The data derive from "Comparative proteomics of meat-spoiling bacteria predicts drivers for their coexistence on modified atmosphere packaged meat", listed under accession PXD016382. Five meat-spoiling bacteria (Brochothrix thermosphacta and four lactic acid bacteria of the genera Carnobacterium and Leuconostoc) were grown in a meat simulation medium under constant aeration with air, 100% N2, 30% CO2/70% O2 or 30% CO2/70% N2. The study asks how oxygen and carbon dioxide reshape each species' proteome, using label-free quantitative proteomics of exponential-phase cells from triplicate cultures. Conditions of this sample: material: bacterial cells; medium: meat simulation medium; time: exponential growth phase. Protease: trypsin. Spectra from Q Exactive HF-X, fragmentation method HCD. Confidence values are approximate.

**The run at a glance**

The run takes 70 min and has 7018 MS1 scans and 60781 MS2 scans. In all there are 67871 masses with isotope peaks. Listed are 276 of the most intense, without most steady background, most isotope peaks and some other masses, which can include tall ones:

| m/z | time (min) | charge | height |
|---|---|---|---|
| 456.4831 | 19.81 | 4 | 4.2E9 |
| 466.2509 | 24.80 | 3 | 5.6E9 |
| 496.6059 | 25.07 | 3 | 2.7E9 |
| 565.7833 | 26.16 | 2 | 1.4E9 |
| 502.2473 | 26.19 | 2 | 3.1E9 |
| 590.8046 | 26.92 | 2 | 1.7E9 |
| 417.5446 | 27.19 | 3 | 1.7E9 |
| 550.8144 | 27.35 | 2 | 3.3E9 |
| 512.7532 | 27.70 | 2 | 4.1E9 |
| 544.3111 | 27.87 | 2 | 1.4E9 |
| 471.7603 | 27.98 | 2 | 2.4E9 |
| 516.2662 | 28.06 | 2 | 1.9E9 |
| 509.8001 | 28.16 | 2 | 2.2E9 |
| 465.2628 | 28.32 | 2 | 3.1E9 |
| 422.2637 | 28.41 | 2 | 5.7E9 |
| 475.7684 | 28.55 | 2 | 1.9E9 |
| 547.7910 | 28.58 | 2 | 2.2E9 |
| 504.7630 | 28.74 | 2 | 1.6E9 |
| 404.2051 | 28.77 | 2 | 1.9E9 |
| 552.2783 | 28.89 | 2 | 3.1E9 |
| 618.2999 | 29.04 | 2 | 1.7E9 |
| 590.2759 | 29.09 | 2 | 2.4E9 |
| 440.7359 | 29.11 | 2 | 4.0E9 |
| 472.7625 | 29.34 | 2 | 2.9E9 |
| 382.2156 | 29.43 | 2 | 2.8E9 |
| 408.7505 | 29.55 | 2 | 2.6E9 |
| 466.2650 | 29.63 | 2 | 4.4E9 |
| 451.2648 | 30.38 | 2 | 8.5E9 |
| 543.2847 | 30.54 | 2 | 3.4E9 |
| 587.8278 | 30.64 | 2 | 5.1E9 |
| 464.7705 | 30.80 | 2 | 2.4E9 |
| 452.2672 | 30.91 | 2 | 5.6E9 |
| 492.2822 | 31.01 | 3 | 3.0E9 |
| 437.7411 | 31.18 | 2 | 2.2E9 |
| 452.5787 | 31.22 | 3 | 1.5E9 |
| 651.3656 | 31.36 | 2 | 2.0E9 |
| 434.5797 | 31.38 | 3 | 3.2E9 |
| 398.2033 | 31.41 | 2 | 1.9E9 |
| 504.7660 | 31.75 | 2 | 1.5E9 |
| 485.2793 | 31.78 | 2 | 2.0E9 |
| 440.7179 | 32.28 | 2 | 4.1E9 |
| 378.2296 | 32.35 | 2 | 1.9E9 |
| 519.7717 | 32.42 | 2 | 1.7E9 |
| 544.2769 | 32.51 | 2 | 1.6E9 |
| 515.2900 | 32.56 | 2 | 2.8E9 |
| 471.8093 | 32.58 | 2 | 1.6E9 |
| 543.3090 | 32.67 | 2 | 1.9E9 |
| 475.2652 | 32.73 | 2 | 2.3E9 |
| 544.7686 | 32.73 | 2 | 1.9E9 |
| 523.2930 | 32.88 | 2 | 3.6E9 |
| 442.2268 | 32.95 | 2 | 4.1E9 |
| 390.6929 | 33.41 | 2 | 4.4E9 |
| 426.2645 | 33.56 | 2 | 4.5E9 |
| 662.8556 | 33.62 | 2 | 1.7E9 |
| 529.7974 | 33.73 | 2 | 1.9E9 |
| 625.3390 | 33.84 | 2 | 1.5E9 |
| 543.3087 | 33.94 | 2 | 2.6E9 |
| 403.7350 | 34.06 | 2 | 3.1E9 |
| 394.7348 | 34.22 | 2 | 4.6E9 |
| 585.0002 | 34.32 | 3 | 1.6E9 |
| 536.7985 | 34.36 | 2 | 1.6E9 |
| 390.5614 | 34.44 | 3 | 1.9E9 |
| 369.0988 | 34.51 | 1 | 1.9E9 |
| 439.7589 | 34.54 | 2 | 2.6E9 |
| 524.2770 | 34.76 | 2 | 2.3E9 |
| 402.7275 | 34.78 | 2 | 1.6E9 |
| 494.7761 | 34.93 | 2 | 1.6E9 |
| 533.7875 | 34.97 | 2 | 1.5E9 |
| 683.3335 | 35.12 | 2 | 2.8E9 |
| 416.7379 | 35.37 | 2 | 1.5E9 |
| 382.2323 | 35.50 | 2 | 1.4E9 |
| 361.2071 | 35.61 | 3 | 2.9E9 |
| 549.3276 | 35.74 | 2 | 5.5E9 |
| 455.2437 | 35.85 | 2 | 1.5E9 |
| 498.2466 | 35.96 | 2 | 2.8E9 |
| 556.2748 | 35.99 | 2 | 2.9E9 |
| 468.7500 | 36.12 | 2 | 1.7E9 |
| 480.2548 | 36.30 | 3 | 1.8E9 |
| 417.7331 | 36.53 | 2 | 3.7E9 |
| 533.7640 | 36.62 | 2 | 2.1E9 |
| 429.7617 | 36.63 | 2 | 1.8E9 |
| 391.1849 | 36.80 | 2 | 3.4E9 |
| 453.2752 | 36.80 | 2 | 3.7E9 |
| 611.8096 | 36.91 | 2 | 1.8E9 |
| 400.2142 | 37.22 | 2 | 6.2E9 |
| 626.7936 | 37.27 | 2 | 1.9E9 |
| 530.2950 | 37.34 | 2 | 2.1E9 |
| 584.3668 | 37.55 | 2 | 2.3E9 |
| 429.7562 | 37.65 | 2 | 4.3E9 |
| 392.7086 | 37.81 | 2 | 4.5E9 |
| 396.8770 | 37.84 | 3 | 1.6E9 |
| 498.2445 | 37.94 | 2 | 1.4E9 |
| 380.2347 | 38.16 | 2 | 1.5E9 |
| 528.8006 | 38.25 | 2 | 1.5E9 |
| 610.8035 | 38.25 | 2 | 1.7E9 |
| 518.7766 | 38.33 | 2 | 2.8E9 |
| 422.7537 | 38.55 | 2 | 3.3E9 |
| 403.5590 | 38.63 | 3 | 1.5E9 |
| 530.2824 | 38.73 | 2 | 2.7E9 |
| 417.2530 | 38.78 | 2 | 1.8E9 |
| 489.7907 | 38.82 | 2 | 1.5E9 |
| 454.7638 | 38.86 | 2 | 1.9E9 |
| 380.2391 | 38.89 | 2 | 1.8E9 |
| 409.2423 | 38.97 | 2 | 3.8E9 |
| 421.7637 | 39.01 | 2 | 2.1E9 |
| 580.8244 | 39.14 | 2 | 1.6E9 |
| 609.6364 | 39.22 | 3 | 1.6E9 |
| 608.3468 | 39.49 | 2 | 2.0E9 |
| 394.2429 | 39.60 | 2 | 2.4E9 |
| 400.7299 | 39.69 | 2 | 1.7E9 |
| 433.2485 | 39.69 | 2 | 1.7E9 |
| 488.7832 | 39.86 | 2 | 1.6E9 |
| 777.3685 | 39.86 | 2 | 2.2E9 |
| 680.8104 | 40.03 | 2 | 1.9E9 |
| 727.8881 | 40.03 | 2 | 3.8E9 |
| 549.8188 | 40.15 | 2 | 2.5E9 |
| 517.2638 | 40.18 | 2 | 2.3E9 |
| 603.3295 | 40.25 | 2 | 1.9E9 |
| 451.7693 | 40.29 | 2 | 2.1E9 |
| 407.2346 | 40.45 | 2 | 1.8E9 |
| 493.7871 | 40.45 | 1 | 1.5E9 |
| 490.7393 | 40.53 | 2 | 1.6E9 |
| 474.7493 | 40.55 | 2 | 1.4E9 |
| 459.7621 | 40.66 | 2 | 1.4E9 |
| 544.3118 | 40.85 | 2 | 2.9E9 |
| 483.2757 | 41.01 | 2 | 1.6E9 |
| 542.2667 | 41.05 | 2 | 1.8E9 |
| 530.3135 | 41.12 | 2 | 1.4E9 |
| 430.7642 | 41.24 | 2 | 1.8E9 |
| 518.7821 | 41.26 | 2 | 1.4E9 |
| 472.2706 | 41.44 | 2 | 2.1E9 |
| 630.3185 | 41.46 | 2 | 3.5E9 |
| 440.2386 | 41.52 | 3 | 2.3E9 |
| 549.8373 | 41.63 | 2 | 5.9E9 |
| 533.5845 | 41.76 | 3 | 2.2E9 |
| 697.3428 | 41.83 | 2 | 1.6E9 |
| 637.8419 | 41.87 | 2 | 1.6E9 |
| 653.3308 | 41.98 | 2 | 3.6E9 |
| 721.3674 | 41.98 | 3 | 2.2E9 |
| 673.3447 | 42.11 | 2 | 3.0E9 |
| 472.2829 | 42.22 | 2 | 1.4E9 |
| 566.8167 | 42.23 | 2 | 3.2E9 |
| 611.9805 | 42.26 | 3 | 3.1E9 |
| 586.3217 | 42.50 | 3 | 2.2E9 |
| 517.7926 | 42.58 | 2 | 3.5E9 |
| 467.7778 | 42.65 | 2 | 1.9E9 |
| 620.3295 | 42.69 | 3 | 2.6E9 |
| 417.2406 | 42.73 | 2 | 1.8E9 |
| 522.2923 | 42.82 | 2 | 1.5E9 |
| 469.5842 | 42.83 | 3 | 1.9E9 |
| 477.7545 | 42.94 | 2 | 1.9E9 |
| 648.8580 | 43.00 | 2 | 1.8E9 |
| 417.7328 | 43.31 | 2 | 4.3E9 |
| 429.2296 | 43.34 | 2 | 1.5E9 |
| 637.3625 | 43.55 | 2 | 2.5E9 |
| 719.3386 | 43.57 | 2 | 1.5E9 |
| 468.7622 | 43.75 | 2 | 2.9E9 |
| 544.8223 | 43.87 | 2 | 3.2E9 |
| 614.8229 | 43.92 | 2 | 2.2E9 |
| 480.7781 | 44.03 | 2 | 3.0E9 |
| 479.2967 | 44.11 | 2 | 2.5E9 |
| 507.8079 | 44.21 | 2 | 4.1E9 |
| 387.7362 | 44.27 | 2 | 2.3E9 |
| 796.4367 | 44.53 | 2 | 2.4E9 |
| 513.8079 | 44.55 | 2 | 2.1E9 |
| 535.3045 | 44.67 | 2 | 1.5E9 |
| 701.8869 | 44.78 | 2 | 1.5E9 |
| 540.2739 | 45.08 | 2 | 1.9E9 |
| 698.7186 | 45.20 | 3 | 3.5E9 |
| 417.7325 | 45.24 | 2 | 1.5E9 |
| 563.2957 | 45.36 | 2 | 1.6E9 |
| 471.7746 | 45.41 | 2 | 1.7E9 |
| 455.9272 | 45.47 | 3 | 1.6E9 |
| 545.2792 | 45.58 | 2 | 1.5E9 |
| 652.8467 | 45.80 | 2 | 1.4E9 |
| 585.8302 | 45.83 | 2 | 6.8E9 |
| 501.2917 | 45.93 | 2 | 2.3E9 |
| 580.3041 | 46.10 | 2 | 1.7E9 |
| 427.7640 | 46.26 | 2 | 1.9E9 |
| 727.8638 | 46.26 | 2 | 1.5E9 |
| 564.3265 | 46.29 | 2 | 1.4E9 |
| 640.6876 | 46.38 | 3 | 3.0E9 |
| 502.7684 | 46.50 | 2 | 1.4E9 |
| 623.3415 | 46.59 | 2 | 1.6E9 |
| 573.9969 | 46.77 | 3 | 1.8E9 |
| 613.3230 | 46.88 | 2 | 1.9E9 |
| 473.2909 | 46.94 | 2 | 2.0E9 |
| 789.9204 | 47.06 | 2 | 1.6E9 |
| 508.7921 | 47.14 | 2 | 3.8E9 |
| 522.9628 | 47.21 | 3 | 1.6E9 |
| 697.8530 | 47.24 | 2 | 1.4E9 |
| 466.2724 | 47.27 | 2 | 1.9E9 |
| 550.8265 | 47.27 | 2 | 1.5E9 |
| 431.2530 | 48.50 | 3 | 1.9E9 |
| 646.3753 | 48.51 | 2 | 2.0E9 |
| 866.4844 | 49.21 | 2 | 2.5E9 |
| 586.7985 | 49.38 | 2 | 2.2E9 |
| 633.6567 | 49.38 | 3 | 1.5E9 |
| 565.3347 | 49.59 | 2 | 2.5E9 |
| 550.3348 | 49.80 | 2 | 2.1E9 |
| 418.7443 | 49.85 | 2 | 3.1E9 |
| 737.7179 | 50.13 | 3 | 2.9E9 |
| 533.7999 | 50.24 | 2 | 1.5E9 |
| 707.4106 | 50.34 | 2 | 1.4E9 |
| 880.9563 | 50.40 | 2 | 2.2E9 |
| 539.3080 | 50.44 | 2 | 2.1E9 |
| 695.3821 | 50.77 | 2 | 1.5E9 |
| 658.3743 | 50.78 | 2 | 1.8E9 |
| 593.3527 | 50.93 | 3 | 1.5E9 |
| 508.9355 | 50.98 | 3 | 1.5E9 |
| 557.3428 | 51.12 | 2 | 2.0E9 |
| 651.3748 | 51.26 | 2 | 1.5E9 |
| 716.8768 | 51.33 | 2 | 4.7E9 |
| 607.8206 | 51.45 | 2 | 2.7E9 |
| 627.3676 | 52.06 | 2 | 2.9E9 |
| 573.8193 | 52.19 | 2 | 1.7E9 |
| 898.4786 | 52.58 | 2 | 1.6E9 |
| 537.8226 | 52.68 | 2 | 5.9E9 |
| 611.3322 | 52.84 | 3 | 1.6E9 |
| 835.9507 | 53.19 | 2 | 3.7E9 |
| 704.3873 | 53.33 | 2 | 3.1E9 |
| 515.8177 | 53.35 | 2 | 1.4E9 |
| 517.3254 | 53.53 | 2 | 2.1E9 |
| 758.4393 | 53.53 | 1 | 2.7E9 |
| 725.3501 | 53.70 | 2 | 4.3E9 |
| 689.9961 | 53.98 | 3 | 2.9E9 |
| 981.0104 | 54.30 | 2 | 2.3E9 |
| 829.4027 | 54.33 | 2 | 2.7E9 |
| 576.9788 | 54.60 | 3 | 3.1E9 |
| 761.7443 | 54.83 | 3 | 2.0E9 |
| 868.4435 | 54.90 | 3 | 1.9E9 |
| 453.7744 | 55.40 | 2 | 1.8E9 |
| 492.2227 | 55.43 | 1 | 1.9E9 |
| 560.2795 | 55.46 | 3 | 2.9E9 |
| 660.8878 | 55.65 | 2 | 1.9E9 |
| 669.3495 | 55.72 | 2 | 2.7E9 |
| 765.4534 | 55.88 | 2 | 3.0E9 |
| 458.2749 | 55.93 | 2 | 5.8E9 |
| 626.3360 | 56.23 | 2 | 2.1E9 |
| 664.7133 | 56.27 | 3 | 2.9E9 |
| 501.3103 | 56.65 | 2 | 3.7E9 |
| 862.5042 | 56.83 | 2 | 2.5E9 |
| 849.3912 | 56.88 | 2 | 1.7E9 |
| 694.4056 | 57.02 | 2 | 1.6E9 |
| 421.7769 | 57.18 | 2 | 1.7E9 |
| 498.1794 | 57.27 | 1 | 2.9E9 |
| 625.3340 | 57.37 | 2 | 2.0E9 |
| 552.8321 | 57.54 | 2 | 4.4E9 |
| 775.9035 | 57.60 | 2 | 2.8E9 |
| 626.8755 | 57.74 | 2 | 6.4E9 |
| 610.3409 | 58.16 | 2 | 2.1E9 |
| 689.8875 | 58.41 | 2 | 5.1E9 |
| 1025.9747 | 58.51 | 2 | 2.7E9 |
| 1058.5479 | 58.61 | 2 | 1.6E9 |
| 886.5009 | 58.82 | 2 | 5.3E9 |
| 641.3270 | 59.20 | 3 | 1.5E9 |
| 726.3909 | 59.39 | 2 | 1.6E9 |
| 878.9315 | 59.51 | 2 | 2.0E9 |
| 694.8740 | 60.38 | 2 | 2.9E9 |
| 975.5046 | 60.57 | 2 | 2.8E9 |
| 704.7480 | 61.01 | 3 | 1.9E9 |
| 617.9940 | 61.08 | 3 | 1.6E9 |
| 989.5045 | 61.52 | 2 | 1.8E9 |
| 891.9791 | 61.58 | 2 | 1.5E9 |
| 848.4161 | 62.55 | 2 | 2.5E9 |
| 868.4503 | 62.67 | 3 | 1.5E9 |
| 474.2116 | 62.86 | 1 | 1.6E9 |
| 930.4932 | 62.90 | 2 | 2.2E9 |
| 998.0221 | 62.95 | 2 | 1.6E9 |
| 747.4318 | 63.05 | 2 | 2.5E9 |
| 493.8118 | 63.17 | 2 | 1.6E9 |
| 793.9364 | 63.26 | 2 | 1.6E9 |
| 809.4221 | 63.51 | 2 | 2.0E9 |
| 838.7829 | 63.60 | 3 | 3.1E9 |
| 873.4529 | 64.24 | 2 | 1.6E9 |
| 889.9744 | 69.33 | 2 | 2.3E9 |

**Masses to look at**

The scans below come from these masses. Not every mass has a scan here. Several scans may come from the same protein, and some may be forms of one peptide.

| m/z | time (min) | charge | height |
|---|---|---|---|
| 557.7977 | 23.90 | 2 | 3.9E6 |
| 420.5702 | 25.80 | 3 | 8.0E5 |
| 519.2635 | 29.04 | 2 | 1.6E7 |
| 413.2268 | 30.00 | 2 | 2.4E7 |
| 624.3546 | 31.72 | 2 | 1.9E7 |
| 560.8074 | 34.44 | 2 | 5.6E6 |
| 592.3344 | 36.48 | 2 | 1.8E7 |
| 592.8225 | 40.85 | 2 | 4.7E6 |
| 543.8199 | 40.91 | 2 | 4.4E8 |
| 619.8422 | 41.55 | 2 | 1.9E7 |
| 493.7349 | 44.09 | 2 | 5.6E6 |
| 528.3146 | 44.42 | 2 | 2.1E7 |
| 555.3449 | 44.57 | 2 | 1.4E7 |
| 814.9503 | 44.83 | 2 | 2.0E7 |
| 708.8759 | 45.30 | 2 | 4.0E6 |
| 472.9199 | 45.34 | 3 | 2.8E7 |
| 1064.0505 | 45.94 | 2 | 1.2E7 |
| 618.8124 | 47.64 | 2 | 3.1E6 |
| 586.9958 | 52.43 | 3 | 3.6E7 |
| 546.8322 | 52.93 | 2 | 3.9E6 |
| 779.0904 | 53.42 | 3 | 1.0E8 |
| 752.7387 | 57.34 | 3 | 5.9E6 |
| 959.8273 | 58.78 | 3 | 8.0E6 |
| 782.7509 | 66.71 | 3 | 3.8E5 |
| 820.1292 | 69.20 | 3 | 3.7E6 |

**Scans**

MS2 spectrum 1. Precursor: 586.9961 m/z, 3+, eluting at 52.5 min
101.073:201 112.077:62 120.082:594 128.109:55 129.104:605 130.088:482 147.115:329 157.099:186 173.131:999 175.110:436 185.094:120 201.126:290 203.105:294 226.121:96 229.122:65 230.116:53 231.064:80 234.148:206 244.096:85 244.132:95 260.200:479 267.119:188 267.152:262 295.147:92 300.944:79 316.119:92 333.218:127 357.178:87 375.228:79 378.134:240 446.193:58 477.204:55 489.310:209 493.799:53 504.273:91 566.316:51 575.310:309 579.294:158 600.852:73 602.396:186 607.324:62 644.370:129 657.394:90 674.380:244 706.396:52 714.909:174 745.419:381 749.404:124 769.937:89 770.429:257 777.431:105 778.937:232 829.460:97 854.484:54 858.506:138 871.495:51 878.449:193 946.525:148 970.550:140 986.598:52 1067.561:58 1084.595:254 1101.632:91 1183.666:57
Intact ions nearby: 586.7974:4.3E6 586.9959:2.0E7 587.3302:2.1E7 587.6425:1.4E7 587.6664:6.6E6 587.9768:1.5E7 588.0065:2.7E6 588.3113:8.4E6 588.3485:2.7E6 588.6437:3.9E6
Peak identities:
203.105: y3^2 +TER
575.310: y5 +IG
674.380: y6 +V
745.419: y7 +A
858.506: y8 +L
357.178: b4
Rank 1: LGEGVSELGGLAVIGTER as its M+2 isotope (probable, 85%); else GVSDSIQLTLKGVENAK (outside chance, 10%)
More than one peptide fits the precursor and some of the fragments.

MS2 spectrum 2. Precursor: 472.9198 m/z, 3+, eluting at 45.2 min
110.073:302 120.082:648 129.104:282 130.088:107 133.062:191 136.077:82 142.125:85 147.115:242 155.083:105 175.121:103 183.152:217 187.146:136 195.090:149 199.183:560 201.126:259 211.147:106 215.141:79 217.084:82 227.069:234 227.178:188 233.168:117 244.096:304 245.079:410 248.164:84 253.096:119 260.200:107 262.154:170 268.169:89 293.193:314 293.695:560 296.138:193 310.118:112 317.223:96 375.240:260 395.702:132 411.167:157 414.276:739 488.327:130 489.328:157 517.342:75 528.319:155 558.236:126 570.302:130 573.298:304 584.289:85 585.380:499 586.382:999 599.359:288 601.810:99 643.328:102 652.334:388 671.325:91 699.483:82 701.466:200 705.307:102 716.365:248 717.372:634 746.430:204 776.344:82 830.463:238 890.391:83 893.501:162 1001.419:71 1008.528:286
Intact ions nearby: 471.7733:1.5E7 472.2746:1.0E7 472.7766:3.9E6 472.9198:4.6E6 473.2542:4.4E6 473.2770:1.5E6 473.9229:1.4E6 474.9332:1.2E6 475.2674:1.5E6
Peak identities:
147.115: y1 +K
260.200: y2 +L
317.223: y3 +G
414.276: y4 +P
528.319: y5 +N
599.359: y6 +A
746.430: y7 +F
893.501: y8 +F
1008.528: y9 +D
573.298: y10^2 +H
601.810: y11^2 +G
652.334: y12^2 +T
215.141: b2 +IT
671.325: b6
129.104: y1-H2O
130.088: y1-NH3
643.328: y12-H2O^2
187.146: a2
268.169: int. PGL
296.138: int. TGH
310.118: int. GHD
411.167: int. TGHD
110.073: imm(H)
120.082: imm(F)
Rank 1: ITGHDFFANPGLK (secure, 99%)

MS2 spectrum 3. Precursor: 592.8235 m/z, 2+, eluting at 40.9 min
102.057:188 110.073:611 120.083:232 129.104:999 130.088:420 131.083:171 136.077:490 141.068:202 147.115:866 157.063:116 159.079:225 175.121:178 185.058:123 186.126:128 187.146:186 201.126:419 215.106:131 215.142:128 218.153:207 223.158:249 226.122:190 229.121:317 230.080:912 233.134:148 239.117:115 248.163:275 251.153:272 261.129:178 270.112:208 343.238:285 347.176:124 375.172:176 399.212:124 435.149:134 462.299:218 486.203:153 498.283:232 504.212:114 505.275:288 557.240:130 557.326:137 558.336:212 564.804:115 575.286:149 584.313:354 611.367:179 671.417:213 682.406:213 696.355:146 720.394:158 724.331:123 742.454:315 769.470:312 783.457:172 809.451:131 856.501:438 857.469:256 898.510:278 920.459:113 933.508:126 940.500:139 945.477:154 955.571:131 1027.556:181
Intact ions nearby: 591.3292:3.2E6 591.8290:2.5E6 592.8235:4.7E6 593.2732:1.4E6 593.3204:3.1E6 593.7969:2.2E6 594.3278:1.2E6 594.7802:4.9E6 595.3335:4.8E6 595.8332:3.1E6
Peak identities:
147.115: y1 +K
343.238: y3 +PV
558.336: y5 +TN
671.417: y6 +L
742.454: y7 +A
856.501: y8 +N
955.571: y9 +V
230.080: b2 +DN
129.104: y1-H2O
130.088: y1-NH3
584.313: precursor-NH3^2
Rank 1: DNVNALTNPVK (secure, 99%)

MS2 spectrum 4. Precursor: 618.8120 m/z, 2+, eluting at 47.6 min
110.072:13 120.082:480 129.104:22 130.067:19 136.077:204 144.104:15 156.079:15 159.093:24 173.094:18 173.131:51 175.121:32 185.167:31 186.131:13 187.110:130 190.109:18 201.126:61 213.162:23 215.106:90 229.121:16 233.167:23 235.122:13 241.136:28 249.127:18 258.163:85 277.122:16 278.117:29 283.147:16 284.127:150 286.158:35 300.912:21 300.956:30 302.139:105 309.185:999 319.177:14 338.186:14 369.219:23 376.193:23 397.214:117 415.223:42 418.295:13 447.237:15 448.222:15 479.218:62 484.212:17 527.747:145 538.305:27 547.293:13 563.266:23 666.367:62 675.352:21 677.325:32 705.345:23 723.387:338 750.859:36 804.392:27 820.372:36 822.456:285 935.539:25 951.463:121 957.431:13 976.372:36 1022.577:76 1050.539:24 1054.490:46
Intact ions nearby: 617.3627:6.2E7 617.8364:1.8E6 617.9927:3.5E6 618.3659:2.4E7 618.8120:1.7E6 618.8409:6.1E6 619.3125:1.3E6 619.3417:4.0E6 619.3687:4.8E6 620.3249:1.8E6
Peak identities:
175.121: y1 +R
319.177: y3 +SG
448.222: y4 +E
547.293: y5 +V
675.352: y6 +Q
338.186: y6^2
804.392: y7 +E
951.463: y8 +F
1050.539: y9 +V
286.158: b2 +WV
415.223: b3-H2O
258.163: a2
120.082: imm(F)
159.093: imm(W)
Rank 1: WVFEQVESGR (secure, 99%)
Probably mixed in: DVSIVGGASIYR, charge 2, m/z 618.84; its peaks: b2 215.106, b3 302.139, y4 538.305, y6 666.367, y7 723.387, y8 822.456, y9 935.539, y10 1022.577

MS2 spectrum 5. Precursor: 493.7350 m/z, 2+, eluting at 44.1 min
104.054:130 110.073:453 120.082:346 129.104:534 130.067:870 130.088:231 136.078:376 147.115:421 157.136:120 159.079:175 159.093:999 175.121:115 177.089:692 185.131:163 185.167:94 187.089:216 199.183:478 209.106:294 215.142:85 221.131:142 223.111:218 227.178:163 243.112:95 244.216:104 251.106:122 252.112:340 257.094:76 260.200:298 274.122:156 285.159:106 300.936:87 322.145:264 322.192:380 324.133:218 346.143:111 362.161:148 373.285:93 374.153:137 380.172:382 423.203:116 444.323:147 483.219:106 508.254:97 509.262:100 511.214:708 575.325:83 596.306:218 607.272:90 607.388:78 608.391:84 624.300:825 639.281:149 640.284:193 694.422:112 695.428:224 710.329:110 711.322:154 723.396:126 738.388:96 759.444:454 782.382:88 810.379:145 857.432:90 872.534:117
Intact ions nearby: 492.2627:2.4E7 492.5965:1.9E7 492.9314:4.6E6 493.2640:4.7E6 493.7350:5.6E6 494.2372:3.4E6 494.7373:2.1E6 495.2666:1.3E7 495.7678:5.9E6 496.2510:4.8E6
Peak identities:
177.089: y2 +SA
252.112: b2 +HN
380.172: b3 +Q
511.214: b4 +M
624.300: b5 +I
810.379: b6 +W
159.079: y2-H2O
362.161: b3-H2O
607.272: b5-NH3
483.219: a4
596.306: a5
782.382: a6
374.153: int. NQM
104.054: imm(M)
110.073: imm(H)
159.093: imm(W)
Rank 1: HNQMIWSA (probable, 95%)
Probably mixed in: AHDVTDAASYAILK, charge 3, m/z 492.26; its peaks: y1 147.115, b2 209.106, y2 260.200, b3 324.133, y3 373.285, b4 423.203, y4 444.323, y5 607.388, b6 639.281, y6 694.422

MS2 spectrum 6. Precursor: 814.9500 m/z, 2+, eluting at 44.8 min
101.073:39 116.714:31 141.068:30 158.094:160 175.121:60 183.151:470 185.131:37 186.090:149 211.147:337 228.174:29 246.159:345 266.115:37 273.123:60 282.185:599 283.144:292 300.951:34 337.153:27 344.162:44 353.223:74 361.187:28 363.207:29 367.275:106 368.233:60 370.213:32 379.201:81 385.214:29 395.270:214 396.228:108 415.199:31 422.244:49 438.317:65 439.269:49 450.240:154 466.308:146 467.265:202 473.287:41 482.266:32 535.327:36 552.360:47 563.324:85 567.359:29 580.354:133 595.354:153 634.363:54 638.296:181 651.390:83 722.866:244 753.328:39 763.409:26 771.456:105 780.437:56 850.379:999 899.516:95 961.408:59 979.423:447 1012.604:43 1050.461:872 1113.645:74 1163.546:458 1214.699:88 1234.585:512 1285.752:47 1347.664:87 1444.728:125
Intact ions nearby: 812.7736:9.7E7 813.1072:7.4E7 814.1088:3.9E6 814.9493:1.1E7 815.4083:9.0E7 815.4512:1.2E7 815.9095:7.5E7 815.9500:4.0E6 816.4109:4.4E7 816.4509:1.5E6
Peak identities:
175.121: y1 +R
473.287: y4 +GQI
771.456: y7 +GQL
899.516: y8 +Q
1012.604: y9 +L
1113.645: y10 +T
1214.699: y11 +T
1285.752: y12 +A
273.123: b3 +SGQ
344.162: b4 +A
415.199: b5 +A
158.094: y1-NH3
634.363: y12-H2O^2
101.073: imm(Q)
Rank 1: SGQAATTLQGQLGQIR (probable, 90%)

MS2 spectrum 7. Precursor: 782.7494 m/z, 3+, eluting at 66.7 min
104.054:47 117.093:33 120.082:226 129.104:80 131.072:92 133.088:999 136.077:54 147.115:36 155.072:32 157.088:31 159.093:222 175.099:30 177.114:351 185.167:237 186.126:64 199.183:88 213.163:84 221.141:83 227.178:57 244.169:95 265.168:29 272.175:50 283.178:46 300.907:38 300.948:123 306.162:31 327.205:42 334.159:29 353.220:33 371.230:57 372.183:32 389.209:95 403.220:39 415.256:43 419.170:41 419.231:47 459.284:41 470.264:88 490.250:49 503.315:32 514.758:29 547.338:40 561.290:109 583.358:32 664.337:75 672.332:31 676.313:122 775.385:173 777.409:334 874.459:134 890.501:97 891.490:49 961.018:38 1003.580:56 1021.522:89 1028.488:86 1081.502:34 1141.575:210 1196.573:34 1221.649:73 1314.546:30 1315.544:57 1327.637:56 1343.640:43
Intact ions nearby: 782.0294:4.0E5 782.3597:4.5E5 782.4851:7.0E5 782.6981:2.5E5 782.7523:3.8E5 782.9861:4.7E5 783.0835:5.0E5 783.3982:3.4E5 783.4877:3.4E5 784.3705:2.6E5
Peak identities:
147.115: y1 +K
777.409: y7
389.209: y7^2
890.501: y8 +I
1003.580: y9 +I
186.126: b2 +GK
1196.573: b12
1343.640: b13 +F
672.332: b13^2
129.104: y1-H2O
104.054: imm(M)
120.082: imm(F)
136.077: imm(Y)
Rank 1: GKVPAYMGSSFAFIIPMASLMK (probable, 90%)

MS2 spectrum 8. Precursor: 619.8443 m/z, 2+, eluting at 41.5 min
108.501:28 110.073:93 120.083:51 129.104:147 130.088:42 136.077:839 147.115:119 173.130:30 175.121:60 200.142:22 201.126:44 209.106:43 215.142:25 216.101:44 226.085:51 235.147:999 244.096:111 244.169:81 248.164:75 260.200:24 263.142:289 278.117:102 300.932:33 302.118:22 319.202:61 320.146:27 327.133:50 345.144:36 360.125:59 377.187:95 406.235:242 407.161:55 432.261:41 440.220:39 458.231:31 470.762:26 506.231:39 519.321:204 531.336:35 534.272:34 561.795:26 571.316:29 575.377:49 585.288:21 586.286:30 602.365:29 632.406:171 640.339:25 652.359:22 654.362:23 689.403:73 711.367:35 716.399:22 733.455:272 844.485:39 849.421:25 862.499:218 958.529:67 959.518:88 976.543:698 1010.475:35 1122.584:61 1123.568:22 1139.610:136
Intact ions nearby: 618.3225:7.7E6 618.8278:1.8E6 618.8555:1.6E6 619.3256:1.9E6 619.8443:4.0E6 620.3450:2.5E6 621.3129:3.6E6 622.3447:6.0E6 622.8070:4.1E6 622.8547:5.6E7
Peak identities:
147.115: y1 +K
248.164: y2 +T
319.202: y3 +A
406.235: y4 +S
519.321: y5 +L
632.406: y6 +I
733.455: y7 +T
862.499: y8 +E
976.543: y9 +N
1139.610: y10 +Y
263.142: b2 +VY
377.187: b3 +N
506.231: b4 +E
129.104: y1-H2O
130.088: y1-NH3
844.485: y8-H2O
958.529: y9-H2O
959.518: y9-NH3
1122.584: y10-NH3
561.795: y10-NH3^2
235.147: a2
173.130: int. LS-CO
201.126: int. LS
215.142: int. TI
216.101: int. NE-CO
226.085: int. NE-H2O
244.096: int. NE
278.117: int. YN
327.133: int. NET-H2O
345.144: int. NET
407.161: int. YNE
458.231: int. NETI
136.077: imm(Y)
Rank 1: VYNETILSATK (secure, 99%)

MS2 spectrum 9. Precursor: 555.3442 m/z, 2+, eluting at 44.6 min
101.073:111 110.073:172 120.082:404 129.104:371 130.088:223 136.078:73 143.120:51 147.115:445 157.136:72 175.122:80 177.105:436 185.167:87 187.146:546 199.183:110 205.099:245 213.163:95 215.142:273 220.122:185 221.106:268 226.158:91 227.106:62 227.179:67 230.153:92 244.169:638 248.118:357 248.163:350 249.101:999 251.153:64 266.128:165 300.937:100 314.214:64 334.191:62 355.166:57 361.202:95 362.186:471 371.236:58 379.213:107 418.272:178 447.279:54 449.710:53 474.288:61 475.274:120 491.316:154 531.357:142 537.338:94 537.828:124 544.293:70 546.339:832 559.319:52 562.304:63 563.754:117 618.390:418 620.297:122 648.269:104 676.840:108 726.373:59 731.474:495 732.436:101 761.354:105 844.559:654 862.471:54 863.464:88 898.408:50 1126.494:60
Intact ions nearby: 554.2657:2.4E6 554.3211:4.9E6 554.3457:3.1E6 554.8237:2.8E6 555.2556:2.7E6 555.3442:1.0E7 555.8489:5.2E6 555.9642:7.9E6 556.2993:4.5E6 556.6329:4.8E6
Peak identities:
147.115: y1 +K
248.163: y2 +T
418.272: y4 +GL
531.357: y5 +L
618.390: y6 +S
731.474: y7 +L
844.559: y8 +L
491.316: y9^2 +H
266.128: b2 +QH
379.213: b3 +L
129.104: y1-H2O
130.088: y1-NH3
230.153: y2-H2O
248.118: b2-H2O
249.101: b2-NH3
361.202: b3-H2O
362.186: b3-NH3
474.288: b4-H2O
475.274: b4-NH3
562.304: b5-NH3
101.073: a1
546.339: precursor-H2O^2
199.183: int. LL-CO
227.179: int. LL
251.153: int. HL
371.236: int. LSLG
110.073: imm(H)
Rank 1: QHLLSLGLTK (secure, 99%)
Probably mixed in: TLVLIGNGHIDENDR, charge 3, m/z 555.96; its peaks: y1 175.122, b2 215.142, b3 314.214, y5 648.269, y6 761.354, y7 898.408, y10 1126.494

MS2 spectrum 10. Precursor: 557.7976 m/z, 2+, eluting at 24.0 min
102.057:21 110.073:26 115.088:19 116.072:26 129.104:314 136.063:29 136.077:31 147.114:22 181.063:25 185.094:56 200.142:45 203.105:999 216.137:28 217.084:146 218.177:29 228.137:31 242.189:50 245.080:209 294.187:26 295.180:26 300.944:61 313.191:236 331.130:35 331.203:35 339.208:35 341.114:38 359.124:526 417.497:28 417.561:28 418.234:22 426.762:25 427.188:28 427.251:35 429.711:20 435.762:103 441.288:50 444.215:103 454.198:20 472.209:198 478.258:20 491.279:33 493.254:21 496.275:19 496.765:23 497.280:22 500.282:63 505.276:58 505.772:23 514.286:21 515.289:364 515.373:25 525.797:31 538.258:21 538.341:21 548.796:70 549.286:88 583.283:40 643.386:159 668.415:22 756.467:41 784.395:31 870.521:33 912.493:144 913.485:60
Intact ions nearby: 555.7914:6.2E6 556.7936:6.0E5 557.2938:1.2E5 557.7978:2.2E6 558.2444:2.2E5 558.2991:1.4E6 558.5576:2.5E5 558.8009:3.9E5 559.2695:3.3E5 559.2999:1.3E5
Peak identities: none made
Rank 1: unidentified

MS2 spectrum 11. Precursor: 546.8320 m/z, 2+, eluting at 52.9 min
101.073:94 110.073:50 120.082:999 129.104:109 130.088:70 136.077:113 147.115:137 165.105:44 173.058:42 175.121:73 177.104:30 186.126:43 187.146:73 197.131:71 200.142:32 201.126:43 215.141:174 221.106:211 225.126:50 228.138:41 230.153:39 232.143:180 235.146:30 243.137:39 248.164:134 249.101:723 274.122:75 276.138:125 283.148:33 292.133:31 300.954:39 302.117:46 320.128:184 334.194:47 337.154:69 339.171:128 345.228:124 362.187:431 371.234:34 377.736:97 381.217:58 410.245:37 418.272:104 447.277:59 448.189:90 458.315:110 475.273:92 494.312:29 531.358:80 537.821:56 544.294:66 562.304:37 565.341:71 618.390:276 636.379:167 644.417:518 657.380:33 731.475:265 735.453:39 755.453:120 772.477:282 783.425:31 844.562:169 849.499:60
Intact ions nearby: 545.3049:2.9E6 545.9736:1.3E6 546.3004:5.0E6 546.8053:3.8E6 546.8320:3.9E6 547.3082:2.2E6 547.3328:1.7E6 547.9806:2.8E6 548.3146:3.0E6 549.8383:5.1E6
Against scan 9, the neutral mass is about 17.02 Da lighter. The peaks in common include that scan's y1, y2, y4, y5, y6, y7 and y8. Moved by the same mass: scan 9's b2 to 249.101, b3 to 362.187.
Peak identities:
147.115: y1 +K
248.164: y2 +T
418.272: y4 +GL
531.358: y5 +L
618.390: y6 +S
731.475: y7 +L
844.562: y8 +L
249.101: b2 +[Gln->pyro-Glu]-QH
362.187: b3 +L
475.273: b4 +L
562.304: b5 +S
129.104: y1-H2O
130.088: y1-NH3
230.153: y2-H2O
544.294: b5-H2O
657.380: b6-H2O
221.106: a2
334.194: a3
447.277: a4
537.821: precursor-H2O^2
371.234: int. LSLG
101.073: imm(Q)
110.073: imm(H)
Rank 1: [Gln->pyro-Glu]-QHLLSLGLTK (secure, 99%)
Probably mixed in: DGFQVSLIGR, charge 2, m/z 546.30; its peaks: b2 173.058, y1 175.121, y2 232.143, b3 320.128, y3 345.228, b4 448.189, y4 458.315, y6 644.417, y7 772.477

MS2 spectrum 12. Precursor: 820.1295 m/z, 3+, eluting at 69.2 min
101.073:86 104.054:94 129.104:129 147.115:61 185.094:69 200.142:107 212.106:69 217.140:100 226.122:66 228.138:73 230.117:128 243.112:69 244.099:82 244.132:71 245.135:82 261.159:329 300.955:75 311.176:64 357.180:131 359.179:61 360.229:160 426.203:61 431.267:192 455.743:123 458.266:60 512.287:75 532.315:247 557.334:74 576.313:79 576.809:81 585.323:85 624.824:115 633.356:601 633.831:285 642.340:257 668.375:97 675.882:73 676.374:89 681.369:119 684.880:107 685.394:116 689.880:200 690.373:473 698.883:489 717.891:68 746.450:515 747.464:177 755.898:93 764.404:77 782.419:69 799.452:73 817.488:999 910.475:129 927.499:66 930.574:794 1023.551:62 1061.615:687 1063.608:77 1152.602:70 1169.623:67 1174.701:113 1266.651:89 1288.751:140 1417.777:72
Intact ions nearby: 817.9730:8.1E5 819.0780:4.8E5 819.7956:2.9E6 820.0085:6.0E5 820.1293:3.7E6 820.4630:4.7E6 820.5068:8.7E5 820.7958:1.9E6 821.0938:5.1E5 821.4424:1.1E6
Peak identities:
147.115: y1 +K
261.159: y2 +N
360.229: y3 +V
431.267: y4 +A
532.315: y5 +T
746.450: y7 +LT
817.488: y8 +A
930.574: y9 +I
1061.615: y10 +M
1174.701: y11 +L
1288.751: y12 +N
1417.777: y13 +E
230.117: b2 +QT
685.394: b6
927.499: b8 +NQ
1169.623: b10 +LE
585.323: b10^2
642.340: b11^2 +N
698.883: b12^2 +L
764.404: b13^2 +M
129.104: y1-H2O
244.132: y2-NH3
212.106: b2-H2O
311.176: b3-H2O
426.203: b4-H2O
668.375: b6-NH3
782.419: b7-NH3
910.475: b8-NH3
455.743: b8-NH3^2
1023.551: b9-NH3
512.287: b9-NH3^2
1152.602: b10-NH3
576.313: b10-H2O^2
576.809: b10-NH3^2
1266.651: b11-NH3
633.831: b11-NH3^2
689.880: b12-H2O^2
690.373: b12-NH3^2
755.898: b13-NH3^2
101.073: a1
200.142: int. LN-CO
217.140: int. LM-CO
228.138: int. LN
243.112: int. NQ
245.135: int. LM
357.180: int. LEN
359.179: int. NLM
104.054: imm(M)
Rank 1: QTVDKLNQLENLMIALTTAVNK as its M+1 isotope (secure, 99%)

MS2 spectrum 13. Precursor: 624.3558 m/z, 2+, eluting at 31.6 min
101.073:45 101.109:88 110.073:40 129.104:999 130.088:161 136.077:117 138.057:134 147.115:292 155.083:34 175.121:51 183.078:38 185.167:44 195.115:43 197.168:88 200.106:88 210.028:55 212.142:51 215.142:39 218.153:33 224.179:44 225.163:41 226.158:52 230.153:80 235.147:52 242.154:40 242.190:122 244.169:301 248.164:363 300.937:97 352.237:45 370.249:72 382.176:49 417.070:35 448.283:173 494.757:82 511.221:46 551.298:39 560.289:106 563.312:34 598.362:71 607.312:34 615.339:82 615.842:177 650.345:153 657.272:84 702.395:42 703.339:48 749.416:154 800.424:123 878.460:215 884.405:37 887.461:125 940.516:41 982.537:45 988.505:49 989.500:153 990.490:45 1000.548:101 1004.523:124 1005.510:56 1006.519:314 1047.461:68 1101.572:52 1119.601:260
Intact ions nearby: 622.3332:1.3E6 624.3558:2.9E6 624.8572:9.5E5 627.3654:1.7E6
Peak identities:
147.115: y1 +K
248.164: y2 +T
448.283: y4 +SI
563.312: y5 +D
650.345: y6 +S
749.416: y7 +V
878.460: y8 +E
1006.519: y9 +Q
1119.601: y10 +L
242.190: b2 +KL
370.249: b3 +Q
598.362: b5 +EV
800.424: b7 +SD
887.461: b8 +S
1000.548: b9 +I
551.298: b10^2 +T
129.104: y1-H2O
130.088: y1-NH3
230.153: y2-H2O
988.505: y9-H2O
989.500: y9-NH3
494.757: y9-H2O^2
224.179: b2-H2O
225.163: b2-NH3
352.237: b3-H2O
982.537: b9-H2O
101.109: a1
615.339: precursor-H2O^2
615.842: precursor-NH3^2
215.142: int. IT
242.154: int. LQ
101.073: imm(Q)
Rank 1: KLQEVSDSITK (secure, 99%)

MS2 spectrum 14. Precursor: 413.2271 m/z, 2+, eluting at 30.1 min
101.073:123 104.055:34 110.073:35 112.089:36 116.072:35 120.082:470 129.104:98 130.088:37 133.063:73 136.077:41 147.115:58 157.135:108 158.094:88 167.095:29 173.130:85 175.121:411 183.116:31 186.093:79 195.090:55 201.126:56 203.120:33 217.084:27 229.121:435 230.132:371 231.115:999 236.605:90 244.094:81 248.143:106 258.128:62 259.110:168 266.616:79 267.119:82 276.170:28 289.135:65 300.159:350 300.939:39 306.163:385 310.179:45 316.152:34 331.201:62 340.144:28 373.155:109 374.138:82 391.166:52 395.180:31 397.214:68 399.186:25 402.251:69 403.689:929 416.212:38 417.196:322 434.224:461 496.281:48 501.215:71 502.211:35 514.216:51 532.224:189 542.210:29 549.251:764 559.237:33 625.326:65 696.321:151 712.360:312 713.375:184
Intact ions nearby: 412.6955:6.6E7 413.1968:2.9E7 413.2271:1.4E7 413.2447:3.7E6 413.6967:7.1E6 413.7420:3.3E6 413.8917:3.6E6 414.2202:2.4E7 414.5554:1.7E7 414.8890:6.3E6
Peak identities:
147.115: y1 +K
310.179: y2 +Y
397.214: y3 +S
496.281: y4 +V
625.326: y5 +E
712.360: y6 +S
201.126: b2 +IS
129.104: y1-H2O
130.088: y1-NH3
183.116: b2-H2O
173.130: a2
136.077: imm(Y)
Rank 1: ISEVSYK (probable, 90%)

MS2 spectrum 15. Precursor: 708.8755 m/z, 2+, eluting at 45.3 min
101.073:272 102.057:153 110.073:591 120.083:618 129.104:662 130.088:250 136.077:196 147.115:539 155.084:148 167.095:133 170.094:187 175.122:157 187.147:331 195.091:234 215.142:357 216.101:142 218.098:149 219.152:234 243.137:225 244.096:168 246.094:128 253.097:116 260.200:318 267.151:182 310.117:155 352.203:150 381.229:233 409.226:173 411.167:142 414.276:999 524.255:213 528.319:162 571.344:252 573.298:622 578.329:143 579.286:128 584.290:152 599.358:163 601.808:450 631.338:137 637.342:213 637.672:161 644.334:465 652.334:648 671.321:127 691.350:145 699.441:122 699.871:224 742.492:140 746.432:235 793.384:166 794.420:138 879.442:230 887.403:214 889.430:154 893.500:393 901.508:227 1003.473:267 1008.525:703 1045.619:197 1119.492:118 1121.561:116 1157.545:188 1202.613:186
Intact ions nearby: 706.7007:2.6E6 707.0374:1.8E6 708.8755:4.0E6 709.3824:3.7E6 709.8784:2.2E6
Same neutral mass as scan 2, at another charge and at about the same time. The peaks in common include that scan's y5, y6, y7, y8, y9, y10^2, y11^2 and y12^2.
Peak identities:
147.115: y1 +K
260.200: y2 +L
414.276: y4 +PG
528.319: y5 +N
599.358: y6 +A
746.432: y7 +F
893.500: y8 +F
1008.525: y9 +D
573.298: y10^2 +H
1202.613: y11 +G
601.808: y11^2
652.334: y12^2 +T
215.142: b2 +IT
409.226: b4 +GH
524.255: b5 +D
671.321: b6 +F
889.430: b8 +FA
1003.473: b9 +N
1157.545: b11 +PG
579.286: b11^2
129.104: y1-H2O
130.088: y1-NH3
187.147: a2
381.229: a4
699.871: precursor-H2O^2
155.084: int. PG
167.095: int. GH-CO
195.091: int. GH
253.097: int. HD
310.117: int. GHD
411.167: int. TGHD
110.073: imm(H)
120.083: imm(F)
Rank 1: ITGHDFFANPGLK (secure, 99%)

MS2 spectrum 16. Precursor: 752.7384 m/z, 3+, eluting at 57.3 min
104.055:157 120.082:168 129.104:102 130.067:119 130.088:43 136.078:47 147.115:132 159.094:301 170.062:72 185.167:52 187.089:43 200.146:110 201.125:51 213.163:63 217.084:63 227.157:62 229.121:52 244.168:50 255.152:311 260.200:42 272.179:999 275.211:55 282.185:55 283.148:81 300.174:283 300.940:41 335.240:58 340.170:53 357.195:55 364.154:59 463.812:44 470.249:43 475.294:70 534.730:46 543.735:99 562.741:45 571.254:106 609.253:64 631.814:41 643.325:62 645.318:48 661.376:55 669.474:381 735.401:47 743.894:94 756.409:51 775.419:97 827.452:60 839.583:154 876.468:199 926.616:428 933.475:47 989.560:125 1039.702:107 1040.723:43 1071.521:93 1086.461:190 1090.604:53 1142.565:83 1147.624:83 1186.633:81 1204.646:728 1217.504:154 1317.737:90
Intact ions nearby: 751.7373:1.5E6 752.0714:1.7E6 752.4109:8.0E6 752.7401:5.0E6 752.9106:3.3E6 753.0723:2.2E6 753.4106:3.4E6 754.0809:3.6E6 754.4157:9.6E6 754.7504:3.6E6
Peak identities: none made
Rank 1: no peptide assigned

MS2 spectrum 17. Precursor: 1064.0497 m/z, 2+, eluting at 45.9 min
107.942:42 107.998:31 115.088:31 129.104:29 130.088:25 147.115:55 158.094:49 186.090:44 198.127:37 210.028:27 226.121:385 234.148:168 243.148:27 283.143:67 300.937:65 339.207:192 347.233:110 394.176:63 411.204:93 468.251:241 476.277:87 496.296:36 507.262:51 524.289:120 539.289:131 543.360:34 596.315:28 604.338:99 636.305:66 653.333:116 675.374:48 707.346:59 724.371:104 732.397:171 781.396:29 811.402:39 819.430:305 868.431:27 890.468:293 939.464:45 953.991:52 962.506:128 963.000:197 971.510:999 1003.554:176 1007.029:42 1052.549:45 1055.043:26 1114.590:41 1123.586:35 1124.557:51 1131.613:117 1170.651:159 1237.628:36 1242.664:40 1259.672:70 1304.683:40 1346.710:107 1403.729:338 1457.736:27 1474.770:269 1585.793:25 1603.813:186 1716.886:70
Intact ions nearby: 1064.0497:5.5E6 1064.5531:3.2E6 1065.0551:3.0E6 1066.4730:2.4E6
Peak identities:
147.115: y1 +K
234.148: y2 +S
347.233: y3 +L
476.277: y4 +E
604.338: y5 +Q
675.374: y6 +A
732.397: y7 +G
819.430: y8 +S
890.468: y9 +A
1003.554: y10 +L
1131.613: y11 +Q
1259.672: y12 +Q
1346.710: y13 +S
1403.729: y14 +G
1474.770: y15 +A
1603.813: y16 +E
1716.886: y17 +L
971.510: y19^2 +PQ
1007.029: y20^2 +A
186.090: b2 +NA
283.143: b3 +P
411.204: b4 +Q
524.289: b5 +L
653.333: b6 +E
724.371: b7 +A
781.396: b8 +G
868.431: b9 +S
1124.557: b11 +QQ
1237.628: b12 +L
129.104: y1-H2O
130.088: y1-NH3
1114.590: y11-NH3
1457.736: y15-NH3
1585.793: y16-H2O
962.506: y19-H2O^2
963.000: y19-NH3^2
394.176: b4-NH3
507.262: b5-NH3
636.305: b6-NH3
707.346: b7-NH3
158.094: a2
496.296: a5
1055.043: precursor-H2O^2
198.127: int. PQ-CO
226.121: int. PQ
339.207: int. PQL
468.251: int. PQLE
539.289: int. PQLEA
596.315: int. PQLEAG
Rank 1: NAPQLEAGSQQLASGAQELSK (secure, 99%)

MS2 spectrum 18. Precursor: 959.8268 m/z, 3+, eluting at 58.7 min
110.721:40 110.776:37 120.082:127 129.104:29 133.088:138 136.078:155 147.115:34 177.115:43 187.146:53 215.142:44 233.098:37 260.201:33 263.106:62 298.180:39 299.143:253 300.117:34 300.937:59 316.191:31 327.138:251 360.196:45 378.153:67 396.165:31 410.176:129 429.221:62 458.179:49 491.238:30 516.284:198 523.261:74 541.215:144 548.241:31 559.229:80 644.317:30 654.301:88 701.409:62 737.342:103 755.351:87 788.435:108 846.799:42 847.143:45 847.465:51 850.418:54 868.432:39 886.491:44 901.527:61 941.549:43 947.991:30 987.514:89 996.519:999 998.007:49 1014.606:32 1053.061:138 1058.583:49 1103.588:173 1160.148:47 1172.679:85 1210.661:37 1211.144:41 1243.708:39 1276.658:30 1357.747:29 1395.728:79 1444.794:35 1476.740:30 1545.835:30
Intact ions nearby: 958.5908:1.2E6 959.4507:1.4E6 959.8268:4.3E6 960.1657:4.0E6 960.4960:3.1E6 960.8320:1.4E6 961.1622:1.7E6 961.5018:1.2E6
Peak identities:
147.115: y1 +K
516.284: y5
701.409: y7 +GK
788.435: y8 +S
901.527: y9 +L
1014.606: y10 +L
1172.679: y12 +GT
1243.708: y13 +A
1444.794: y15 +SN
1545.835: y16 +T
947.991: y19^2 +SDF
996.519: y20^2 +P
1053.061: y21^2 +I
1103.588: y22^2 +T
1210.661: y24^2 +TI
327.138: b2 +YY
458.179: b3 +M
559.229: b4 +T
129.104: y1-H2O
987.514: y20-H2O^2
541.215: b4-H2O
654.301: b5-H2O
755.351: b6-H2O
868.432: b7-H2O
299.143: a2
187.146: int. TI-CO
215.142: int. TI
233.098: int. MT
263.106: int. DF
298.180: int. IPS
316.191: int. TIT
378.153: int. YMT-H2O
396.165: int. YMT
548.241: int. PSDFT
120.082: imm(F)
136.078: imm(Y)
Rank 1: YYMTITIPSDFTSNAGTLLSGKPNASK (secure, 99%)

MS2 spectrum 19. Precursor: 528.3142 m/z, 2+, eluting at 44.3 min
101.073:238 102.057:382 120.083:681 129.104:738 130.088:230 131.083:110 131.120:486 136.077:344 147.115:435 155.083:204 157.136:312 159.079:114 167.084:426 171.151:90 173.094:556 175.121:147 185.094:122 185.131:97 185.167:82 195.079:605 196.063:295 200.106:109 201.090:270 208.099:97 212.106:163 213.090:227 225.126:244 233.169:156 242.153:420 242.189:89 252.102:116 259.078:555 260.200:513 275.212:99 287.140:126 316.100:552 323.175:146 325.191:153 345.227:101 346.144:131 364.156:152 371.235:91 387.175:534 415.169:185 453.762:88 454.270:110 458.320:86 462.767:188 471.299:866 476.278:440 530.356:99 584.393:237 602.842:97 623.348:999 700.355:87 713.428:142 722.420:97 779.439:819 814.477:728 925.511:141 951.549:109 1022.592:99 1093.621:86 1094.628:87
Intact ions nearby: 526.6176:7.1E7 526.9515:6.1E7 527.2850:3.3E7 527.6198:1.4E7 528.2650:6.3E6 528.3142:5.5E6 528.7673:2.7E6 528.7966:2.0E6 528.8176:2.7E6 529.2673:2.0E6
Peak identities:
147.115: y1 +K
260.200: y2 +L
471.299: y4 +PN
713.428: y6 +EL
814.477: y7 +T
242.153: b2 +LQ
129.104: y1-H2O
130.088: y1-NH3
242.189: y2-H2O
454.270: y4-NH3
925.511: y8-NH3
462.767: y8-H2O^2
225.126: b2-NH3
325.191: b3-H2O
101.073: imm(Q)
102.057: imm(E)
Rank 1: LQTELPNLK (secure, 99%)

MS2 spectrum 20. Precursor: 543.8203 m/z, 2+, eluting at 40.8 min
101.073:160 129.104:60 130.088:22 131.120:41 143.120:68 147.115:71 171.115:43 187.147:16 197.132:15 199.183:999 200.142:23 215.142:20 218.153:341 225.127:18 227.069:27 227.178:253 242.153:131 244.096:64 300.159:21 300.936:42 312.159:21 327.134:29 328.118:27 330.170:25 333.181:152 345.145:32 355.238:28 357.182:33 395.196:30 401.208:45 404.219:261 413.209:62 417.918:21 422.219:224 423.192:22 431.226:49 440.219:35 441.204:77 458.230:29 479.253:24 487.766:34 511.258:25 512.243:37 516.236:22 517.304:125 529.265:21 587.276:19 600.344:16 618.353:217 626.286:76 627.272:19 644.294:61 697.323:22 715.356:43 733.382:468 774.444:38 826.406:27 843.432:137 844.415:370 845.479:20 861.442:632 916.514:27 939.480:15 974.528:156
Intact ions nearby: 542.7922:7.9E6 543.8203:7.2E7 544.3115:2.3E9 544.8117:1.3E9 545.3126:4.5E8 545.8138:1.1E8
Peak identities:
147.115: y1 +K
218.153: y2 +A
300.159: b3 +LAD
357.182: b4 +G
458.230: b5 +T
529.265: b6 +A
129.104: y1-H2O
130.088: y1-NH3
200.142: y2-H2O
440.219: b5-H2O
511.258: b6-H2O
Rank 1: LADGTALLNAK (favoured, 80%)
Probably mixed in: LLQDTLADAK, charge 2, m/z 544.31; its peaks: b2 227.178, y3 333.181, b3 355.238, y4 404.219, y5 517.304, y6 618.353, y7 733.382, y8 861.442, y9 974.528

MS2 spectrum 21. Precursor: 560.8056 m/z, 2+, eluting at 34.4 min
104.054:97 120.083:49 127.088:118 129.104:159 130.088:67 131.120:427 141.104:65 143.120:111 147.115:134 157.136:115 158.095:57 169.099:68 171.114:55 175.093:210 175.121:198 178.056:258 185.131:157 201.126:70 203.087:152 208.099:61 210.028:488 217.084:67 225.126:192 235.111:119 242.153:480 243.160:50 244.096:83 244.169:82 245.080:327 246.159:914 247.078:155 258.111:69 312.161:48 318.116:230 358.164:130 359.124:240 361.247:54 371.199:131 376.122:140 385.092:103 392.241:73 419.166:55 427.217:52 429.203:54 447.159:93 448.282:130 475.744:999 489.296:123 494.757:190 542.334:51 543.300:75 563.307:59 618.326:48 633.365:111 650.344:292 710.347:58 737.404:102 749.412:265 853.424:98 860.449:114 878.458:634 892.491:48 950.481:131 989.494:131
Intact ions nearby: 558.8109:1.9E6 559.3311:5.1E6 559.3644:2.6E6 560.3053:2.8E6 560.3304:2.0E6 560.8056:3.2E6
Peak identities:
147.115: y1 +K
361.247: y3 +IT
448.282: y4 +S
563.307: y5 +D
650.344: y6 +S
749.412: y7 +V
878.458: y8 +E
242.153: b2 +LQ
371.199: b3 +E
129.104: y1-H2O
130.088: y1-NH3
860.449: y8-H2O
989.494: y9-NH3
494.757: y9-H2O^2
225.126: b2-NH3
Rank 1: LQEVSDSITK as its M+1 isotope (secure, 99%)

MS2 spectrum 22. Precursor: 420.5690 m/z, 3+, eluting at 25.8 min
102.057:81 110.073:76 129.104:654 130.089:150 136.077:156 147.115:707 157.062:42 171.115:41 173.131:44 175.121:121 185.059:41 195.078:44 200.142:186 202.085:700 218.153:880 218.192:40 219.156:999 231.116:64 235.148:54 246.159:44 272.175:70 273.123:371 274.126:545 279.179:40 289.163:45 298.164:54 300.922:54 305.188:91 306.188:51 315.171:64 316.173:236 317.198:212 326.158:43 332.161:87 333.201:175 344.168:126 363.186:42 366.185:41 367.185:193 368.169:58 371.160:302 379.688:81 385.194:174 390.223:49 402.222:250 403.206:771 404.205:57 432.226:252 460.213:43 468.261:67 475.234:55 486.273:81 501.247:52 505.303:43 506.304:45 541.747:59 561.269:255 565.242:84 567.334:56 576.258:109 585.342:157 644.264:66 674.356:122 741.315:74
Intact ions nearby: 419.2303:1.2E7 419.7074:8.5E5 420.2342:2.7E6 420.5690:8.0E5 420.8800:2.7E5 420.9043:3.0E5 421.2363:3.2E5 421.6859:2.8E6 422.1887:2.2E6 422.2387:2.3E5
Peak identities: none made
Rank 1: unassigned

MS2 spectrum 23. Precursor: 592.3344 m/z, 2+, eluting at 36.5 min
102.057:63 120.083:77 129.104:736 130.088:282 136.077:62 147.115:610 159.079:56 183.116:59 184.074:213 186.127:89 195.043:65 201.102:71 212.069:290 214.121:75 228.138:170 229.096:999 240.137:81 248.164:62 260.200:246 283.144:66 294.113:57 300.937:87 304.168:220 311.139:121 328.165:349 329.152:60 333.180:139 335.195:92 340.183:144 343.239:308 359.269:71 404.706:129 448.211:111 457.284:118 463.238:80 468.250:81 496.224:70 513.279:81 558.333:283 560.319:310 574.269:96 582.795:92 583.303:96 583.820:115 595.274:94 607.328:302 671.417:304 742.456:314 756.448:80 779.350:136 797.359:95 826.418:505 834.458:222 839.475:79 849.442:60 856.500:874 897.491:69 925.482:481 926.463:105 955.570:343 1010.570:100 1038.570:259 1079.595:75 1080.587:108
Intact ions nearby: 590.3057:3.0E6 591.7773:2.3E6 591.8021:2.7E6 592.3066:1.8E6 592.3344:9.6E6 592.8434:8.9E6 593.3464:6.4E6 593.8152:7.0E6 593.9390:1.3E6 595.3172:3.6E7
Peak identities:
147.115: y1 +K
343.239: y3 +PV
457.284: y4 +N
558.333: y5 +T
671.417: y6 +L
742.456: y7 +A
856.500: y8 +N
955.570: y9 +V
229.096: b2 +NN
328.165: b3 +V
129.104: y1-H2O
130.088: y1-NH3
839.475: y8-NH3
212.069: b2-NH3
311.139: b3-NH3
496.224: b5-NH3
201.102: a2
583.820: precursor-NH3^2
186.127: int. NV-CO
214.121: int. NV
Rank 1: NNVNALTNPVK (secure, 99%)
Probably mixed in: RIENPSEVLK, charge 2, m/z 592.84; its peaks: y2 260.200, y3 359.269, b7 826.418, b8 925.482, b9 1038.570

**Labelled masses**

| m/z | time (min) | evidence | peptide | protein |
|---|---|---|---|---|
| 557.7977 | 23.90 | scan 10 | unknown | - |
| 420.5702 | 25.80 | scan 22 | unknown | - |
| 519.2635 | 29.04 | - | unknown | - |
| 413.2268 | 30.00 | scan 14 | ISEVSYK | YhgE/Pip domain-containing protein (A0ABS7V1L0) |
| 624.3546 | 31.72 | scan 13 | KLQEVSDSITK | YhgE/Pip domain-containing protein (A0ABS7V1L0) |
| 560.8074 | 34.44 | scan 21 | LQEVSDSITK as its M+1 isotope | YhgE/Pip domain-containing protein (A0ABS7V1L0) |
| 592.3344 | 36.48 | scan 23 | NNVNALTNPVK | YhgE/Pip domain-containing protein (A0ABS7V1L0) |
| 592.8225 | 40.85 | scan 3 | DNVNALTNPVK | YhgE/Pip domain-containing protein (A0ABS7V1L0) (or a close relative) |
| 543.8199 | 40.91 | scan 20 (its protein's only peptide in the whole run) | LADGTALLNAK (uncertain) | YhgE/Pip domain-containing protein (A0AAW9K0X0), if the peptide is right (rests on one peptide) |
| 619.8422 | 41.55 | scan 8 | VYNETILSATK | YhgE/Pip domain-containing protein (A0ABS7V1L0) |
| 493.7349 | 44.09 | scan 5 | HNQMIWSA | YhgE/Pip domain-containing protein (A0ABS7V1L0) |
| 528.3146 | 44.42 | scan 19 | LQTELPNLK | YhgE/Pip domain-containing protein (A0ABS7V1L0) |
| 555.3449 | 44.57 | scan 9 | QHLLSLGLTK | mrnC |
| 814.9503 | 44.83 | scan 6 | SGQAATTLQGQLGQIR | YhgE/Pip domain-containing protein (A0ABS7V1L0) |
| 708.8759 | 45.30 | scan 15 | ITGHDFFANPGLK | NCS2 family nucleobase:cation symporter (A0AB35FW74) |
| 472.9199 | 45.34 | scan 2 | ITGHDFFANPGLK | NCS2 family nucleobase:cation symporter (A0AB35FW74) |
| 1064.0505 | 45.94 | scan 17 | NAPQLEAGSQQLASGAQELSK | YhgE/Pip domain-containing protein (A0ABS7V1L0) |
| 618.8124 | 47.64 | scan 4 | WVFEQVESGR | mrnC |
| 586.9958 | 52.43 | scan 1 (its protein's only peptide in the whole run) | LGEGVSELGGLAVIGTER as its M+2 isotope | secA (rests on one peptide) |
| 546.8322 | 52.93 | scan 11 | [Gln->pyro-Glu]-QHLLSLGLTK | mrnC |
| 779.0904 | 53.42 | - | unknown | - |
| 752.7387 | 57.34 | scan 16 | unknown | - |
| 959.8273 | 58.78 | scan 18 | YYMTITIPSDFTSNAGTLLSGKPNASK | YhgE/Pip domain-containing protein (A0ABS7V1L0) |
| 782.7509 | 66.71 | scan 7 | GKVPAYMGSSFAFIIPMASLMK | NCS2 family nucleobase:cation symporter (A0AB35FW74) |
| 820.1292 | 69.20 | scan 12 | QTVDKLNQLENLMIALTTAVNK as its M+1 isotope | YhgE/Pip domain-containing protein (A0ABS7V1L0) |

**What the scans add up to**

- Scans 2, 7 and 15: 2 peptides of NCS2 family nucleobase:cation symporter (KII88_00530, A0AB35FW74). These scans cover residues 67-88 and 260-272 of its 423 residues.
- Scans 3, 5, 6, 8, 12, 13, 14, 17, 18, 19, 21 and 23: 12 peptides of YhgE/Pip domain-containing protein (KIJ07_01150, A0ABS7V1L0). These scans cover residues 86-92, 103-129, 164-174, 263-294, 300-321, 392-407, 416-424, 573-583 and 779-786 of its 786 residues. 1 of the peptides could also come from a close relative.
- Scans 4, 9 and 11: 2 peptides of Mini-ribonuclease 3 (mrnC, A0AB35G0C8). These scans cover residues 28-37 and 123-132 of its 135 residues.